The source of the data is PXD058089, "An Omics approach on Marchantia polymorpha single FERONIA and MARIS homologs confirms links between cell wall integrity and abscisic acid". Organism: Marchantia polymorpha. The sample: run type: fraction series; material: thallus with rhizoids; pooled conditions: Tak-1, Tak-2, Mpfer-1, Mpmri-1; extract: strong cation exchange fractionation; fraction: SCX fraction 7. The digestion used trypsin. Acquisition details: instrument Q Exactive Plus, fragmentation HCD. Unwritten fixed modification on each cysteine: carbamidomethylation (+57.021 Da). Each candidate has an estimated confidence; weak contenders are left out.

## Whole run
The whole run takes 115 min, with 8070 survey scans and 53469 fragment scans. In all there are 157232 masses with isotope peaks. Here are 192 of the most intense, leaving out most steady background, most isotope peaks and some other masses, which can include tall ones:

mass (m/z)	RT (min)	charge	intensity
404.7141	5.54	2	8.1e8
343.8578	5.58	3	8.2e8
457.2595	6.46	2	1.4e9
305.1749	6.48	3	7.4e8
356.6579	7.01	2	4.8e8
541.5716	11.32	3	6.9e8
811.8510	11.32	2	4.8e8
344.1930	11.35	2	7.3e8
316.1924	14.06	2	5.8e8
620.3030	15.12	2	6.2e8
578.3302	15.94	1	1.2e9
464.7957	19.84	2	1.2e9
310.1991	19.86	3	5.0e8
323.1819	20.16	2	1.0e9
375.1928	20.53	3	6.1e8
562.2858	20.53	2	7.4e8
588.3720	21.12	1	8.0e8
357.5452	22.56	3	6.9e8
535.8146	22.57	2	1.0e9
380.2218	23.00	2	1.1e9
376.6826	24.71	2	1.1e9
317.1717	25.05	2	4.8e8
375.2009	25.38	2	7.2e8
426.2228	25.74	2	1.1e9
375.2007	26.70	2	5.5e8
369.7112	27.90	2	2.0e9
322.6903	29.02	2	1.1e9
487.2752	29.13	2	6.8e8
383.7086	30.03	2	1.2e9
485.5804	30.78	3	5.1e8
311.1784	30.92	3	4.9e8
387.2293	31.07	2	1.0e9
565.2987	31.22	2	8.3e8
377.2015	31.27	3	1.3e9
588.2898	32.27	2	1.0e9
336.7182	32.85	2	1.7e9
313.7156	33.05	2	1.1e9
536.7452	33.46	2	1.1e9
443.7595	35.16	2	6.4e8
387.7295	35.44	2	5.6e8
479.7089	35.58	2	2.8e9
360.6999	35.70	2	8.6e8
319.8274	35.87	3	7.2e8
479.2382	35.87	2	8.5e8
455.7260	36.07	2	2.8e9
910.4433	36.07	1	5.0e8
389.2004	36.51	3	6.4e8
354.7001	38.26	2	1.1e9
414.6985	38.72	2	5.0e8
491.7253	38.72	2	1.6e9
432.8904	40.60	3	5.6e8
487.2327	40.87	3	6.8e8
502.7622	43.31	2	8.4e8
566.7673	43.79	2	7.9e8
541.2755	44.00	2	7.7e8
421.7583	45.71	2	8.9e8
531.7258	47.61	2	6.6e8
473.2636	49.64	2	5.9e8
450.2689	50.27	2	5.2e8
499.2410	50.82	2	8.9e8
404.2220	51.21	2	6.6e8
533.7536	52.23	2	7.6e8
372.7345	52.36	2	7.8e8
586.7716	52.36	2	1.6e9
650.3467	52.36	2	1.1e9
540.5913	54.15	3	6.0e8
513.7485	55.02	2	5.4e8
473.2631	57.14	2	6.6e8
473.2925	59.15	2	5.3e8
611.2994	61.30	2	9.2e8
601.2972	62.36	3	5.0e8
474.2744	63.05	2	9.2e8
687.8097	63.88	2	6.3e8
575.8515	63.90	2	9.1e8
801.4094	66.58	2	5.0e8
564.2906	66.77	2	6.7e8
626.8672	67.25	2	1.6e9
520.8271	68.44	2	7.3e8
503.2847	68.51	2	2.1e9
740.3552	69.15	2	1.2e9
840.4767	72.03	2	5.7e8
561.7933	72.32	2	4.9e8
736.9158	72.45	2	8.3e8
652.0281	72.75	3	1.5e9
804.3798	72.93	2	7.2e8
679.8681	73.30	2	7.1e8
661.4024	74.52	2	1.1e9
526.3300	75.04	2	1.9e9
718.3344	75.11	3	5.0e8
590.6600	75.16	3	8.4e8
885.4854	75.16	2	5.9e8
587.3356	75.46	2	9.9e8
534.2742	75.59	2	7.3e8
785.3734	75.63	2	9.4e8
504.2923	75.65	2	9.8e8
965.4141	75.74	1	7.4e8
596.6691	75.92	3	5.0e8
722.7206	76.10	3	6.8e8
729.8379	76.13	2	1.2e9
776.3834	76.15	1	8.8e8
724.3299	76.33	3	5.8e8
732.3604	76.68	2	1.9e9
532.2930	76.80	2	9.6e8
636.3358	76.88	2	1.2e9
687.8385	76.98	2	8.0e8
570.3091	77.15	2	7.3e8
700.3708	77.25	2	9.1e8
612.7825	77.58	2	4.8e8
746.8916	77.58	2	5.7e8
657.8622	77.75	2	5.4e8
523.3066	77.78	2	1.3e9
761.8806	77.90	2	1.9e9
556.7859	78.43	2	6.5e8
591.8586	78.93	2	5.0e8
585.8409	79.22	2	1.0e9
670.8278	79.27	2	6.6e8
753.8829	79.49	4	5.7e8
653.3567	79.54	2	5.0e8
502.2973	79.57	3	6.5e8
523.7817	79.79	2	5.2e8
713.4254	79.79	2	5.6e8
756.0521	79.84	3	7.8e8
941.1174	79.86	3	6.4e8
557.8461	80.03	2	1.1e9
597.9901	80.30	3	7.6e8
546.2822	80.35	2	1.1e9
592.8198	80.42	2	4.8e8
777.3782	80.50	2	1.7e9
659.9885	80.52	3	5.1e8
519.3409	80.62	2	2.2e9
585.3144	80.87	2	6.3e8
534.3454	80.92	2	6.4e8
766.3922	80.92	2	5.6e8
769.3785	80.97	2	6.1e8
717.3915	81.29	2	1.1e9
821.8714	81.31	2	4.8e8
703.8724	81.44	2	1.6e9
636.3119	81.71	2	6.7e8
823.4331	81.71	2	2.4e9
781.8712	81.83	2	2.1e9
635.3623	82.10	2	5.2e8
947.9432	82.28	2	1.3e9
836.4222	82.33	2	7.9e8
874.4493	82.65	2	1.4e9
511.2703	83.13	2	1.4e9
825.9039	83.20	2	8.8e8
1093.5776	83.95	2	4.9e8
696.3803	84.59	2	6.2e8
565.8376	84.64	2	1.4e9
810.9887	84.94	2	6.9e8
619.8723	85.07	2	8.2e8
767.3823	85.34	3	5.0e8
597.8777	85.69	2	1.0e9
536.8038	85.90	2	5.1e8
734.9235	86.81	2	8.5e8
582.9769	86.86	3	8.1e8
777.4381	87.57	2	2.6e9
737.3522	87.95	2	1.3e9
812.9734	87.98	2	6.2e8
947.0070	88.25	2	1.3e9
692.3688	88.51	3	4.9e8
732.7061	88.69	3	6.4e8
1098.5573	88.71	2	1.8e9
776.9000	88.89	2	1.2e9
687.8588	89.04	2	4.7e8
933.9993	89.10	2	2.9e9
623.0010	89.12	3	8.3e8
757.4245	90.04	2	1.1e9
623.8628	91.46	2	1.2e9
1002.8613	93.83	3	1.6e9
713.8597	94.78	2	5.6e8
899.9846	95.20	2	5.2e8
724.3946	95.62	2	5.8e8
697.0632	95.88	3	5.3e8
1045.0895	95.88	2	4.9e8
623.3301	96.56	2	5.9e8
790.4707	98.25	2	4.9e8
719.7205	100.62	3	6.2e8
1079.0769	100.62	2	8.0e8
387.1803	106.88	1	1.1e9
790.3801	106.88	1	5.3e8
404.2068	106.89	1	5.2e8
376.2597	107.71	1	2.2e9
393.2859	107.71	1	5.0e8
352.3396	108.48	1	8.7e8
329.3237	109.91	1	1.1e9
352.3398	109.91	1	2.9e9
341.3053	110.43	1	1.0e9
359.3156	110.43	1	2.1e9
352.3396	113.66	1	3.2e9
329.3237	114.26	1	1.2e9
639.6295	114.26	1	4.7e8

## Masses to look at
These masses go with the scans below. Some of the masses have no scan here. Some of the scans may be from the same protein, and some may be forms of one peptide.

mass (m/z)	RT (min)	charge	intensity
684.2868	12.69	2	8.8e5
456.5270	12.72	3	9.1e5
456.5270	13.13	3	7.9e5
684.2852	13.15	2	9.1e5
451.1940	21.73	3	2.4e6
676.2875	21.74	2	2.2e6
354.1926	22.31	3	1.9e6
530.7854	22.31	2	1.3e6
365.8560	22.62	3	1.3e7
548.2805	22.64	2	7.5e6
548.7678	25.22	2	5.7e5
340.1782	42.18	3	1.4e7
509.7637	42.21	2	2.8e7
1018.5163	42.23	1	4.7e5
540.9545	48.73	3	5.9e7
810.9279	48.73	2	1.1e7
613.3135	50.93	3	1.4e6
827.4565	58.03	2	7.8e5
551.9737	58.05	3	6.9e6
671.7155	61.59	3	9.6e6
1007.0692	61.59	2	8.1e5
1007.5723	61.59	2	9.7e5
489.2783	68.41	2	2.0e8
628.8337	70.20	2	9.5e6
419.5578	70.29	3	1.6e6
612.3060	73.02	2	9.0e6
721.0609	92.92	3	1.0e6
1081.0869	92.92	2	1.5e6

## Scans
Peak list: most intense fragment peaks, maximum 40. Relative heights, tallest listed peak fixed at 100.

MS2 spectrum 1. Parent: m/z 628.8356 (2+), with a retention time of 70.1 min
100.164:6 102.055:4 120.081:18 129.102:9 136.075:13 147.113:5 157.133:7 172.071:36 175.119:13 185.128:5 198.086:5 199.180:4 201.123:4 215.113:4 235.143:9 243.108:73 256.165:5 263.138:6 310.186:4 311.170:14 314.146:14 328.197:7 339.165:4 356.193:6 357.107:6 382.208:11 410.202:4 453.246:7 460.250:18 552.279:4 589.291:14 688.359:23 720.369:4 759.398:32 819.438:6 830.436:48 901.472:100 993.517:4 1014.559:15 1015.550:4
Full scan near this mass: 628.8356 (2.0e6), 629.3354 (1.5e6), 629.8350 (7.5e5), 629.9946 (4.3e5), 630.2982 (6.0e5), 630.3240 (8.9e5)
Peak annotations: y1 = 175.119 | y4 = 460.250 | y5 = 589.291 | y6 = 688.359 | y7 = 759.398 | y8 = 830.436 | y9 = 901.472 | y10 = 1014.559 | b2 = 172.071 | b3 = 243.108 | b4 = 356.193 | b4-NH3 = 339.165 | b5-NH3 = 410.202 | b7-NH3 = 552.279 | a3 = 215.113 | a4 = 328.197 | internal AI-CO = 157.133 | internal AI = 185.128 | internal AIA = 256.165 | immonium E = 102.055
Peptide matches:
  GNAIAAAVEGVER - 99%
Protein: CBS domain-containing protein (AXG93_2079s1210, A0A176VTJ3)

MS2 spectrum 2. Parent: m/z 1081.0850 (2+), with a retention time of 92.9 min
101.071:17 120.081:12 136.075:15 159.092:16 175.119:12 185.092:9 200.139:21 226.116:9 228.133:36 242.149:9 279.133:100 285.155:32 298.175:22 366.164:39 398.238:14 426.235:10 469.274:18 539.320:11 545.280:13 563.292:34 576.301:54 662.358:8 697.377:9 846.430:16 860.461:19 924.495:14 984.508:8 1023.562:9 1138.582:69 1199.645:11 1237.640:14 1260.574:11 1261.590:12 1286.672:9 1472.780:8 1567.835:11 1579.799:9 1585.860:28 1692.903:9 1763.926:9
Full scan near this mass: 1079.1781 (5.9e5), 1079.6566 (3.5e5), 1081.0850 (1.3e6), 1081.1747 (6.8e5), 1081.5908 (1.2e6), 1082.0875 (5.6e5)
Peak annotations: y2 = 279.133 | y3 = 366.164 | y5 = 576.301 | y9 = 984.508 | y11 = 1138.582 | y12 = 1237.640 | y15 = 1579.799 | y16 = 1692.903 | y17 = 1763.926 | b2 = 228.133 | b3 = 285.155 | b4 = 398.238 | b5 = 469.274 | b7 = 697.377 | b15 = 1472.780 | b16 = 1585.860 | b16-H2O = 1567.835 | a2 = 200.139 | internal SP = 185.092 | internal GIA = 242.149 | internal PLS = 298.175 | internal PGHGTI = 563.292 | immonium Q = 101.071 | immonium Y = 136.075
Peptide matches:
  NIGIALDQVVPGHGTIPLSPY - 99%
Protein: 30S ribosomal protein 3, chloroplastic (AXG93_731s1180, A0A176VRD9)

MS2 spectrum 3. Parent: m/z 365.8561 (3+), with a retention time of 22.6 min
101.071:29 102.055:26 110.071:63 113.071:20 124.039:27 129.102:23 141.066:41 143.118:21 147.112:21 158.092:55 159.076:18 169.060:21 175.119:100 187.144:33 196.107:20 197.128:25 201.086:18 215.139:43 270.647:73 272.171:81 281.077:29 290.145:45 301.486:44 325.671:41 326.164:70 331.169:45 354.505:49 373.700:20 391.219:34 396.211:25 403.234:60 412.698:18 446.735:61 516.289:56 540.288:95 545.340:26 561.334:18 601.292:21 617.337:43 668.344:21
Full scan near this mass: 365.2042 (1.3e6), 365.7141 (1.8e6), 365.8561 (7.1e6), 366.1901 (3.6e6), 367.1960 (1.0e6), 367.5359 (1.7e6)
Peak annotations: y1 = 175.119 | y2 = 290.145 | y3 = 403.234 | y4 = 540.288 | y4^2 = 270.647 | y5 = 668.344 | y6^2 = 391.219 | y5-H2O^2 = 325.671 | y5-NH3^2 = 326.164 | y7-H2O^2 = 446.735 | b2-NH3 = 169.060 | a2 = 158.092 | internal AE = 201.086 | immonium Q = 101.071 | immonium E = 102.055 | immonium H = 110.071
Peptide matches:
  NAELQHIDR - 99%
Protein: Lysosomal Pro-X carboxypeptidase (AXG93_4698s1010, A0A176VJF0)

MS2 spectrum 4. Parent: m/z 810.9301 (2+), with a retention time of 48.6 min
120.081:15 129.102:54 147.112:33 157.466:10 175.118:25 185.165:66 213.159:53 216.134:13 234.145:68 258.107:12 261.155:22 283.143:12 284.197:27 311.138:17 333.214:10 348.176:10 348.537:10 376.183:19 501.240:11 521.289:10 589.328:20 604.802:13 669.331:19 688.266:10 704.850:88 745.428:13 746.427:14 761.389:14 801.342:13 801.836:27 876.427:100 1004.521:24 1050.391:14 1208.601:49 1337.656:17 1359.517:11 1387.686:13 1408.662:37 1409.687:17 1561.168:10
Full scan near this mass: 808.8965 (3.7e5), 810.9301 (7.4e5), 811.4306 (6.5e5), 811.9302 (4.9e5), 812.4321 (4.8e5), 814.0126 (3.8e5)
Peak annotations: y1 = 147.112 | y2 = 234.145 | y3 = 333.214 | y5 = 521.289 | y8 = 876.427 | y9 = 1004.521 | y11 = 1208.601 | y11^2 = 604.802 | y12 = 1337.656 | y12^2 = 669.331 | y13^2 = 704.850 | y14^2 = 761.389 | b2 = 213.159 | b3 = 284.197 | b7 = 745.428 | b13 = 1387.686 | y1-H2O = 129.102 | y2-H2O = 216.134 | a2 = 185.165 | internal AEG = 258.107 | immonium F = 120.081
Peptide matches:
  VIAEGFKPEETSVSK - 99%
Protein: CBS domain-containing protein (AXG93_2079s1210, A0A176VTJ3)

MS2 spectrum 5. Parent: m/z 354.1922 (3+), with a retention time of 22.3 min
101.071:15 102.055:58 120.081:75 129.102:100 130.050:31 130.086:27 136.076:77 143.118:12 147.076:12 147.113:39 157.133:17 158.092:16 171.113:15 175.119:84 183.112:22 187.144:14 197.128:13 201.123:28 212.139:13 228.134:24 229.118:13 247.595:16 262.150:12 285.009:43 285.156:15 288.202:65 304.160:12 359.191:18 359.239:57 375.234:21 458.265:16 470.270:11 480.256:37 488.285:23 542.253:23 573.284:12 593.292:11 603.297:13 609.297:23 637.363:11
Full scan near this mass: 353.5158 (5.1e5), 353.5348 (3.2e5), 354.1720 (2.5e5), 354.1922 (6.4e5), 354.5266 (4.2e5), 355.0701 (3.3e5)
Peak annotations: y1 = 175.119 | y2 = 288.202 | y3 = 359.239 | y4 = 488.285 | b3 = 359.191 | b4 = 458.265 | b5 = 573.284 | y1-NH3 = 158.092 | y4-H2O = 470.270 | b2-H2O = 212.139 | immonium E = 102.055
Peptide matches:
  KTEVDEAIR - 99%
Protein: RING-type domain-containing protein (AXG93_3102s1390, A0A176WA67)

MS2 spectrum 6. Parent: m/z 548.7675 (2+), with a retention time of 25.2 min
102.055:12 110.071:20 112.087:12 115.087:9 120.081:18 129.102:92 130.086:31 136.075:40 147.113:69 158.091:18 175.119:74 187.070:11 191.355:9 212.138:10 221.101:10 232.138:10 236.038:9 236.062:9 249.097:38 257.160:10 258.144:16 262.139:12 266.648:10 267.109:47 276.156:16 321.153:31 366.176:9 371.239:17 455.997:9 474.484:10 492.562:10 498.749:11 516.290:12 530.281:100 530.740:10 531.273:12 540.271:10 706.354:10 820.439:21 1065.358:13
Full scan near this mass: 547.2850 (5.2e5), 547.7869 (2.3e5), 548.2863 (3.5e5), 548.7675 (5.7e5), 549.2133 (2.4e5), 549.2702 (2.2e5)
Peak annotations: no assignments
Peptide matches: unidentified

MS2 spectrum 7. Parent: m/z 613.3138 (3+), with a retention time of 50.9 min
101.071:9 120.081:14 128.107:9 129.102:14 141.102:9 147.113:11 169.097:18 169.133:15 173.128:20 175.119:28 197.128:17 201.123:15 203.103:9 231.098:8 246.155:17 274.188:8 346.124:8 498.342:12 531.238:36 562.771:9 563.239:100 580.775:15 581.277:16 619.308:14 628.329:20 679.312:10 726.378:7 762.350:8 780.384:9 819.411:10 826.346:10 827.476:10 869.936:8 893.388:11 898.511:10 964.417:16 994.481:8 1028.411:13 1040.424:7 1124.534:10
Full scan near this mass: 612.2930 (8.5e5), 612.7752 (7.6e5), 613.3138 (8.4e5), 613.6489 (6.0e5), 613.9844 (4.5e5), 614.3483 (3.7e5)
Peak annotations: y1 = 147.113 | y6 = 628.329 | y11 = 1124.534 | y11^2 = 562.771 | y12^2 = 619.308 | y14^2 = 726.378 | y16^2 = 819.411 | y17^2 = 869.936 | b2 = 201.123 | y1-H2O = 129.102 | a2 = 173.128
Peptide matches:
  VTGETLLSASNHPPESAK - 90%
Protein: RING-type domain-containing protein (AXG93_3102s1390, A0A176WA67)

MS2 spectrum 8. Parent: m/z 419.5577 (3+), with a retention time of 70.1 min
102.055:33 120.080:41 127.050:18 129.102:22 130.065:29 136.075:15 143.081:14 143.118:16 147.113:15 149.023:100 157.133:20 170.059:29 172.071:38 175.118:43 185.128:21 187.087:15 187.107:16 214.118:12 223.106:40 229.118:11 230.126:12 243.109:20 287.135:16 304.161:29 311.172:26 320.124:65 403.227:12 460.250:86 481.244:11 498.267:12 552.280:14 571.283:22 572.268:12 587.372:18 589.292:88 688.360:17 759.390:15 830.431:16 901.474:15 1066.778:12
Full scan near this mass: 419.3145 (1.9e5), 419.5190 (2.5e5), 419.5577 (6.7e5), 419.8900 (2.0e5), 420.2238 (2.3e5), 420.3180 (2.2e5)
The same neutral mass as scan 1, at another charge and at about the same time. Shared peaks include that scan's b3, y1, y4, y5, y6, y7, y8 and y9.
Peak annotations: y1 = 175.118 | y2 = 304.161 | y3 = 403.227 | y4 = 460.250 | y5 = 589.292 | y6 = 688.360 | y7 = 759.390 | y8 = 830.431 | y9 = 901.474 | b2 = 172.071 | b3 = 243.109 | b6 = 498.267 | y2-NH3 = 287.135 | y5-H2O = 571.283 | y5-NH3 = 572.268 | b6-NH3 = 481.244 | b7-NH3 = 552.280 | internal AA = 143.081 | internal AI-CO = 157.133 | internal AI = 185.128 | internal AAA = 214.118 | internal VE = 229.118 | immonium E = 102.055
Peptide matches:
  GNAIAAAVEGVER - 99%
Protein: CBS domain-containing protein (AXG93_2079s1210, A0A176VTJ3)

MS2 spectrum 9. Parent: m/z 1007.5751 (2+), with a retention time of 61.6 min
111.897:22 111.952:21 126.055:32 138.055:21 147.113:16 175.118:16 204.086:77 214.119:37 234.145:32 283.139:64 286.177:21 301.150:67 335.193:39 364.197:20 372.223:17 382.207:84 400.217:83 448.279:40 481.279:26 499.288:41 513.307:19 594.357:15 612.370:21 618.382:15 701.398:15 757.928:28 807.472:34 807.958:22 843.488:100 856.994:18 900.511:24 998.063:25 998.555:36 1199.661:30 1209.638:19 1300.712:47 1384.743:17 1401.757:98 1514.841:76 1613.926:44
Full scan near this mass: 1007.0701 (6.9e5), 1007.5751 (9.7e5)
Peak annotations: y1 = 147.113 | y2 = 234.145 | y3 = 335.193 | y4 = 448.279 | y6 = 618.382 | y8 = 843.488 | y11 = 1199.661 | y12 = 1300.712 | y13 = 1401.757 | y13^2 = 701.398 | y14 = 1514.841 | y14^2 = 757.928 | y15 = 1613.926 | y15^2 = 807.472 | y16^2 = 856.994 | y17^2 = 900.511 | b2 = 214.119 | b3 = 301.150 | b4 = 400.217 | b5 = 499.288 | b6 = 612.370 | y13-NH3 = 1384.743 | b3-H2O = 283.139 | b4-H2O = 382.207 | b5-H2O = 481.279 | b6-H2O = 594.357 | a4 = 372.223 | p-H2O^2 = 998.063 | p-NH3^2 = 998.555 | internal SVV = 286.177
Peptide matches:
  VNSVVITTNNKPQGILTSK as its M+1 isotope - 99%
Protein: CBS domain-containing protein (AXG93_2079s1210, A0A176VTJ3)

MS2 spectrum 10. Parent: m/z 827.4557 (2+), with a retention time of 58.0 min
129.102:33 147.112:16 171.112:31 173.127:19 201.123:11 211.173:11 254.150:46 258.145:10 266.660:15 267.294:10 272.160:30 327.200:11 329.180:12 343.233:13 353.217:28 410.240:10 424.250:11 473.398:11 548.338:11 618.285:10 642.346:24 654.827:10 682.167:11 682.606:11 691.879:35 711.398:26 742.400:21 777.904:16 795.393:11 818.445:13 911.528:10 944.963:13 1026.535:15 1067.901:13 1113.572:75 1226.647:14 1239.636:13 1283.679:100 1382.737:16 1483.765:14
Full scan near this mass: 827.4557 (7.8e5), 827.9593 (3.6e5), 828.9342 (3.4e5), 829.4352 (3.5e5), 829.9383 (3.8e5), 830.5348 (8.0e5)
Peak annotations: y1 = 147.112 | y5 = 548.338 | y6 = 711.398 | y8 = 911.528 | y9 = 1026.535 | y10 = 1113.572 | y11 = 1226.647 | y12 = 1283.679 | y12^2 = 642.346 | y13 = 1382.737 | y13^2 = 691.879 | y14^2 = 742.400 | b2 = 171.112 | b3 = 272.160 | y1-H2O = 129.102 | b3-H2O = 254.150 | b4-H2O = 353.217 | b5-H2O = 410.240 | p-H2O^2 = 818.445 | internal TV-CO = 173.127 | internal TV = 201.123 | internal TVG = 258.145 | internal ATVG = 329.180
Peptide matches:
  VATVGLSDTVYTATKK - 99%
Protein: CBS domain-containing protein (AXG93_2079s1210, A0A176VTJ3)

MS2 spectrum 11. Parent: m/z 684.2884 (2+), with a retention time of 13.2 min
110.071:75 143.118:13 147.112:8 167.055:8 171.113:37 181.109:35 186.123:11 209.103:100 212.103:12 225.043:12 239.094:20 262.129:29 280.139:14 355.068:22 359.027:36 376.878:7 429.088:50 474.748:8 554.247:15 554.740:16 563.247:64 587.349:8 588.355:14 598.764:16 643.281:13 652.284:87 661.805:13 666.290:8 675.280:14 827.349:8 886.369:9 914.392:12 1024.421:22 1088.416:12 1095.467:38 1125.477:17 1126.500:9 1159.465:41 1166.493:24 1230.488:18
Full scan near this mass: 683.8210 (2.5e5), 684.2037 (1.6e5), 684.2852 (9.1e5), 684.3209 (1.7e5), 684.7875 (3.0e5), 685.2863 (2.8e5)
Peak annotations: y8 = 886.369 | y10 = 1088.416 | y11 = 1159.465 | y12 = 1230.488 | b2 = 209.103 | b3 = 280.139 | y11-CH4SO = 1095.467 | b3-H2O = 262.129 | a2 = 181.109 | p-CH4SO^2 = 652.284 | p-H2O^2 = 675.280 | immonium H = 110.071
Peptide matches:
  HAASDM[Oxidation]YGSEAGR - 90%
Protein: CBS domain-containing protein (AXG93_2079s1210, A0A176VTJ3)

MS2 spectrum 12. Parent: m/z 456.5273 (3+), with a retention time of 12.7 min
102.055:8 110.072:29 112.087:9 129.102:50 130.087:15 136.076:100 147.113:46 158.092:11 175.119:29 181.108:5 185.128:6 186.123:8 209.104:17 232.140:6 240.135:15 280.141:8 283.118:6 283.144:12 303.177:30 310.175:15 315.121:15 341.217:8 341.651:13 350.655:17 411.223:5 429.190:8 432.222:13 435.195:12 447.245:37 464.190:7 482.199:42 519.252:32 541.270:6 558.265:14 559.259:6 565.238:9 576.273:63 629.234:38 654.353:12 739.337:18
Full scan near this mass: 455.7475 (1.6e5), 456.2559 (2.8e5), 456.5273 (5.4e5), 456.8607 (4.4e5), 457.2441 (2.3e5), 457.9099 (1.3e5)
Peak annotations: y1 = 175.119 | y2 = 232.140 | y3 = 303.177 | y4 = 432.222 | y5 = 519.252 | y6 = 576.273 | y7 = 739.337 | b2 = 209.104 | b3 = 280.141 | b5 = 482.199 | b6 = 629.234 | b6^2 = 315.121 | y1-NH3 = 158.092 | y6-H2O = 558.265 | b5-H2O = 464.190 | b6-CH4SO = 565.238 | a2 = 181.108 | p-CH4SO^3 = 435.195 | immonium E = 102.055 | immonium H = 110.072 | immonium R-NH3 = 112.087 | immonium Y = 136.076
Peptide matches:
  HAASDM[Oxidation]YGSEAGR - 99%
Protein: CBS domain-containing protein (AXG93_2079s1210, A0A176VTJ3)

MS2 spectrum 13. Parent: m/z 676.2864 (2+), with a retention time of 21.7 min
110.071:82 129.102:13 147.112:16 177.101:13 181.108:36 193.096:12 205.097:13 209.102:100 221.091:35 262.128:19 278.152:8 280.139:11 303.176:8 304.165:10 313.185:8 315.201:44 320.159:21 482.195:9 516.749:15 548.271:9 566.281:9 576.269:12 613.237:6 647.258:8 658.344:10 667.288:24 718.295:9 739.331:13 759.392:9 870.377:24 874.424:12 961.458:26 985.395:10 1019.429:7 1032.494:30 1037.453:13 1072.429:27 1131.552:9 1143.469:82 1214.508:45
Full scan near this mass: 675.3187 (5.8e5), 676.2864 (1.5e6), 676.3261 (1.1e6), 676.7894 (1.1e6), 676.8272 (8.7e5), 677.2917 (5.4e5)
Relative to scan 12, the neutral mass is about 16.00 Da lighter. Shared peaks include scan 12's b2, b3, b5, y3, y6 and y7. Shifted by that mass: scan 12's b6 to 613.237.
Peak annotations: y3 = 303.176 | y6 = 576.269 | y7 = 739.331 | y8 = 870.377 | y9 = 985.395 | y10 = 1072.429 | y11 = 1143.469 | y12 = 1214.508 | b2 = 209.102 | b3 = 280.139 | b5 = 482.195 | b6 = 613.237 | b3-H2O = 262.128 | a2 = 181.108 | p-H2O^2 = 667.288 | internal YG-CO = 193.096 | internal YG = 221.091 | immonium H = 110.071
Peptide matches:
  HAASDMYGSEAGR - 99%
Protein: CBS domain-containing protein (AXG93_2079s1210, A0A176VTJ3)

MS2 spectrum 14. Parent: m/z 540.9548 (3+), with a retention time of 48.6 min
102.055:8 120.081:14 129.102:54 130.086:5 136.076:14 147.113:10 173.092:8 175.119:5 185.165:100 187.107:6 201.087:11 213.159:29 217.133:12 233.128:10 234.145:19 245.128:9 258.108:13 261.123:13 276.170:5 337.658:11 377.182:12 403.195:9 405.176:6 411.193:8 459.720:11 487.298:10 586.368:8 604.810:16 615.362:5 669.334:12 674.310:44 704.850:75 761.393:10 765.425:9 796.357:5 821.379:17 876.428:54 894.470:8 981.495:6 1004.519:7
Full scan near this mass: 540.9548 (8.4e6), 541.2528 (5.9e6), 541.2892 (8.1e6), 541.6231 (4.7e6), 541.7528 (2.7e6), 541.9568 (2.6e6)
Same neutral mass as scan 4, at another charge and at about the same time. The peaks in common include scan 4's y1, y2, y8, y9, y11^2, y12^2, y13^2 and y14^2.
Peak annotations: y1 = 147.113 | y2 = 234.145 | y8 = 876.428 | y9 = 1004.519 | y11^2 = 604.810 | y12^2 = 669.334 | y13^2 = 704.850 | y14^2 = 761.393 | b2 = 213.159 | y1-H2O = 129.102 | y1-NH3 = 130.086 | a2 = 185.165 | internal AE-CO = 173.092 | internal SV = 187.107 | internal AE = 201.087 | internal AEG = 258.108 | internal FK = 276.170 | internal AEGF = 405.176 | immonium E = 102.055 | immonium F = 120.081
Peptide matches:
  VIAEGFKPEETSVSK - 99%
Protein: CBS domain-containing protein (AXG93_2079s1210, A0A176VTJ3)

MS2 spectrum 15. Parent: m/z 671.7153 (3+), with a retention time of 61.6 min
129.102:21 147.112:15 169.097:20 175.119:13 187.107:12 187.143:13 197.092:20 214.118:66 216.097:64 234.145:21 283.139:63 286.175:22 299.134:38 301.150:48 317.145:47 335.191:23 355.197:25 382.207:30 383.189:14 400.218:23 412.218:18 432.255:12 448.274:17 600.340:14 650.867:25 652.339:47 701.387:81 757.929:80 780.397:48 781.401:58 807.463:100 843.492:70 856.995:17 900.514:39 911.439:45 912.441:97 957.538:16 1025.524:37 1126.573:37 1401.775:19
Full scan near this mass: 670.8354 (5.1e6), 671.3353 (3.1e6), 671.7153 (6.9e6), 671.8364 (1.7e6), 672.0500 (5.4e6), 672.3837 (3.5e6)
Peak annotations: y1 = 147.112 | y2 = 234.145 | y3 = 335.191 | y4 = 448.274 | y8 = 843.492 | y11^2 = 600.340 | y12^2 = 650.867 | y13 = 1401.775 | y13^2 = 701.387 | y14^2 = 757.929 | y15^2 = 807.463 | y16^2 = 856.995 | y17^2 = 900.514 | y18^2 = 957.538 | b2 = 214.118 | b3 = 301.150 | b4 = 400.218 | y1-H2O = 129.102 | b2-NH3 = 197.092 | b3-H2O = 283.139 | b4-H2O = 382.207 | b4-NH3 = 383.189 | b10-NH3 = 1025.524 | internal SV-H2O = 169.097 | internal SV = 187.107 | internal SVV = 286.175
Peptide matches:
  VNSVVITTNNKPQGILTSK - 99%
Protein: CBS domain-containing protein (AXG93_2079s1210, A0A176VTJ3)
Looks chimeric with: TNTLMQGYSGIR/2 at m/z 670.83, with y1 = 175.119 | b2 = 216.097 | b3 = 317.145 | y4 = 432.255 | y6 = 652.339 | y7 = 780.397 | y8 = 911.439

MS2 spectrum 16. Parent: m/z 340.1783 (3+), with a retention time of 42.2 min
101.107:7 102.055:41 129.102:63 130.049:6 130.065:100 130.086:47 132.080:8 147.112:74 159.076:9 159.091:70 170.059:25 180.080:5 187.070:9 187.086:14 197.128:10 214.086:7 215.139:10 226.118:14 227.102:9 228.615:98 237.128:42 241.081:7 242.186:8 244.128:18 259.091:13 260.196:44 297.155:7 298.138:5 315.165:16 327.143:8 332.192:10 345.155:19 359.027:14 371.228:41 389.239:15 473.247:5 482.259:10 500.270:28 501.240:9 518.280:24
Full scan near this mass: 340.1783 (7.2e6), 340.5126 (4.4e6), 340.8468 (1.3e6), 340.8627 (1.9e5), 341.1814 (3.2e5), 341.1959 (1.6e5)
Peak annotations: y1 = 147.112 | y2 = 260.196 | y3 = 389.239 | y4 = 518.280 | b2 = 244.128 | b3 = 315.165 | b4 = 501.240 | y1-H2O = 129.102 | y1-NH3 = 130.086 | y2-H2O = 242.186 | y3-H2O = 371.228 | y4-H2O = 500.270 | b2-H2O = 226.118 | b2-NH3 = 227.102 | b3-H2O = 297.155 | b3-NH3 = 298.138 | a1 = 101.107 | a4 = 473.247 | internal DA-CO = 159.076 | internal DA = 187.070 | internal EE-H2O = 241.081 | internal EE = 259.091 | immonium E = 102.055 | immonium W = 159.091
Peptide matches:
  KDAWEELK - 99%
Protein: 30S ribosomal protein 3, chloroplastic (AXG93_731s1180, A0A176VRD9)

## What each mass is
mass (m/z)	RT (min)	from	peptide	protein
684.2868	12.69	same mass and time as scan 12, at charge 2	HAASDM[Oxidation]YGSEAGR	CBS domain-containing protein (A0A176VTJ3)
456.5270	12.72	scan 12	HAASDM[Oxidation]YGSEAGR	CBS domain-containing protein (A0A176VTJ3)
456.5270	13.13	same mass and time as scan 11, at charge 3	HAASDM[Oxidation]YGSEAGR	CBS domain-containing protein (A0A176VTJ3)
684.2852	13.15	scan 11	HAASDM[Oxidation]YGSEAGR	CBS domain-containing protein (A0A176VTJ3)
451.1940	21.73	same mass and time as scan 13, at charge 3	HAASDMYGSEAGR	CBS domain-containing protein (A0A176VTJ3)
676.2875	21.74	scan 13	HAASDMYGSEAGR	CBS domain-containing protein (A0A176VTJ3)
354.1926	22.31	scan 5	KTEVDEAIR	RING-type domain-containing protein (A0A176WA67)
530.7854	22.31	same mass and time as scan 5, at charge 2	KTEVDEAIR	RING-type domain-containing protein (A0A176WA67)
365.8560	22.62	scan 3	NAELQHIDR	Lysosomal Pro-X carboxypeptidase (A0A176VJF0)
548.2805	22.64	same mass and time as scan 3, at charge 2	NAELQHIDR	Lysosomal Pro-X carboxypeptidase (A0A176VJF0)
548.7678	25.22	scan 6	not assigned	-
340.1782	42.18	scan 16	KDAWEELK	30S ribosomal protein 3, chloroplastic (A0A176VRD9)
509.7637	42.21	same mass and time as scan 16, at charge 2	KDAWEELK	30S ribosomal protein 3, chloroplastic (A0A176VRD9)
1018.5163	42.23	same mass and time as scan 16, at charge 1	KDAWEELK	30S ribosomal protein 3, chloroplastic (A0A176VRD9)
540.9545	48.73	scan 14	VIAEGFKPEETSVSK	CBS domain-containing protein (A0A176VTJ3)
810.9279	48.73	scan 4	VIAEGFKPEETSVSK	CBS domain-containing protein (A0A176VTJ3)
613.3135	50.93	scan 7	VTGETLLSASNHPPESAK	RING-type domain-containing protein (A0A176WA67)
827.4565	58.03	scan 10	VATVGLSDTVYTATKK	CBS domain-containing protein (A0A176VTJ3)
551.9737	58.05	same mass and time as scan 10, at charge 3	VATVGLSDTVYTATKK	CBS domain-containing protein (A0A176VTJ3)
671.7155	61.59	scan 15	VNSVVITTNNKPQGILTSK	CBS domain-containing protein (A0A176VTJ3)
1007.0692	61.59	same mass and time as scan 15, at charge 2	VNSVVITTNNKPQGILTSK	CBS domain-containing protein (A0A176VTJ3)
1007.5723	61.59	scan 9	VNSVVITTNNKPQGILTSK as its M+1 isotope	CBS domain-containing protein (A0A176VTJ3)
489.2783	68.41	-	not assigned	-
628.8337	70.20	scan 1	GNAIAAAVEGVER	CBS domain-containing protein (A0A176VTJ3)
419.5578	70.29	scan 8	GNAIAAAVEGVER	CBS domain-containing protein (A0A176VTJ3)
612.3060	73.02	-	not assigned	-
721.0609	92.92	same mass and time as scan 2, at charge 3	NIGIALDQVVPGHGTIPLSPY	30S ribosomal protein 3, chloroplastic (A0A176VRD9)
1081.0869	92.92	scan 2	NIGIALDQVVPGHGTIPLSPY	30S ribosomal protein 3, chloroplastic (A0A176VRD9)

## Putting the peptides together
- Scans 1, 4, 8, 9, 10, 11, 12, 13, 14 and 15: 5 peptides of CBS domain-containing protein (AXG93_2079s1210, A0A176VTJ3). These scans cover residues 112-126, 188-200, 236-251, 257-275 and 398-410 of its 575 residues.
- Scans 2 and 16: 2 peptides of 30S ribosomal protein 3, chloroplastic (AXG93_731s1180, A0A176VRD9). These scans cover residues 117-137 and 143-150 of its 186 residues.
- Scans 5 and 7: 2 peptides of RING-type domain-containing protein (AXG93_3102s1390, A0A176WA67). These scans cover residues 503-511 and 779-796 of its 1297 residues.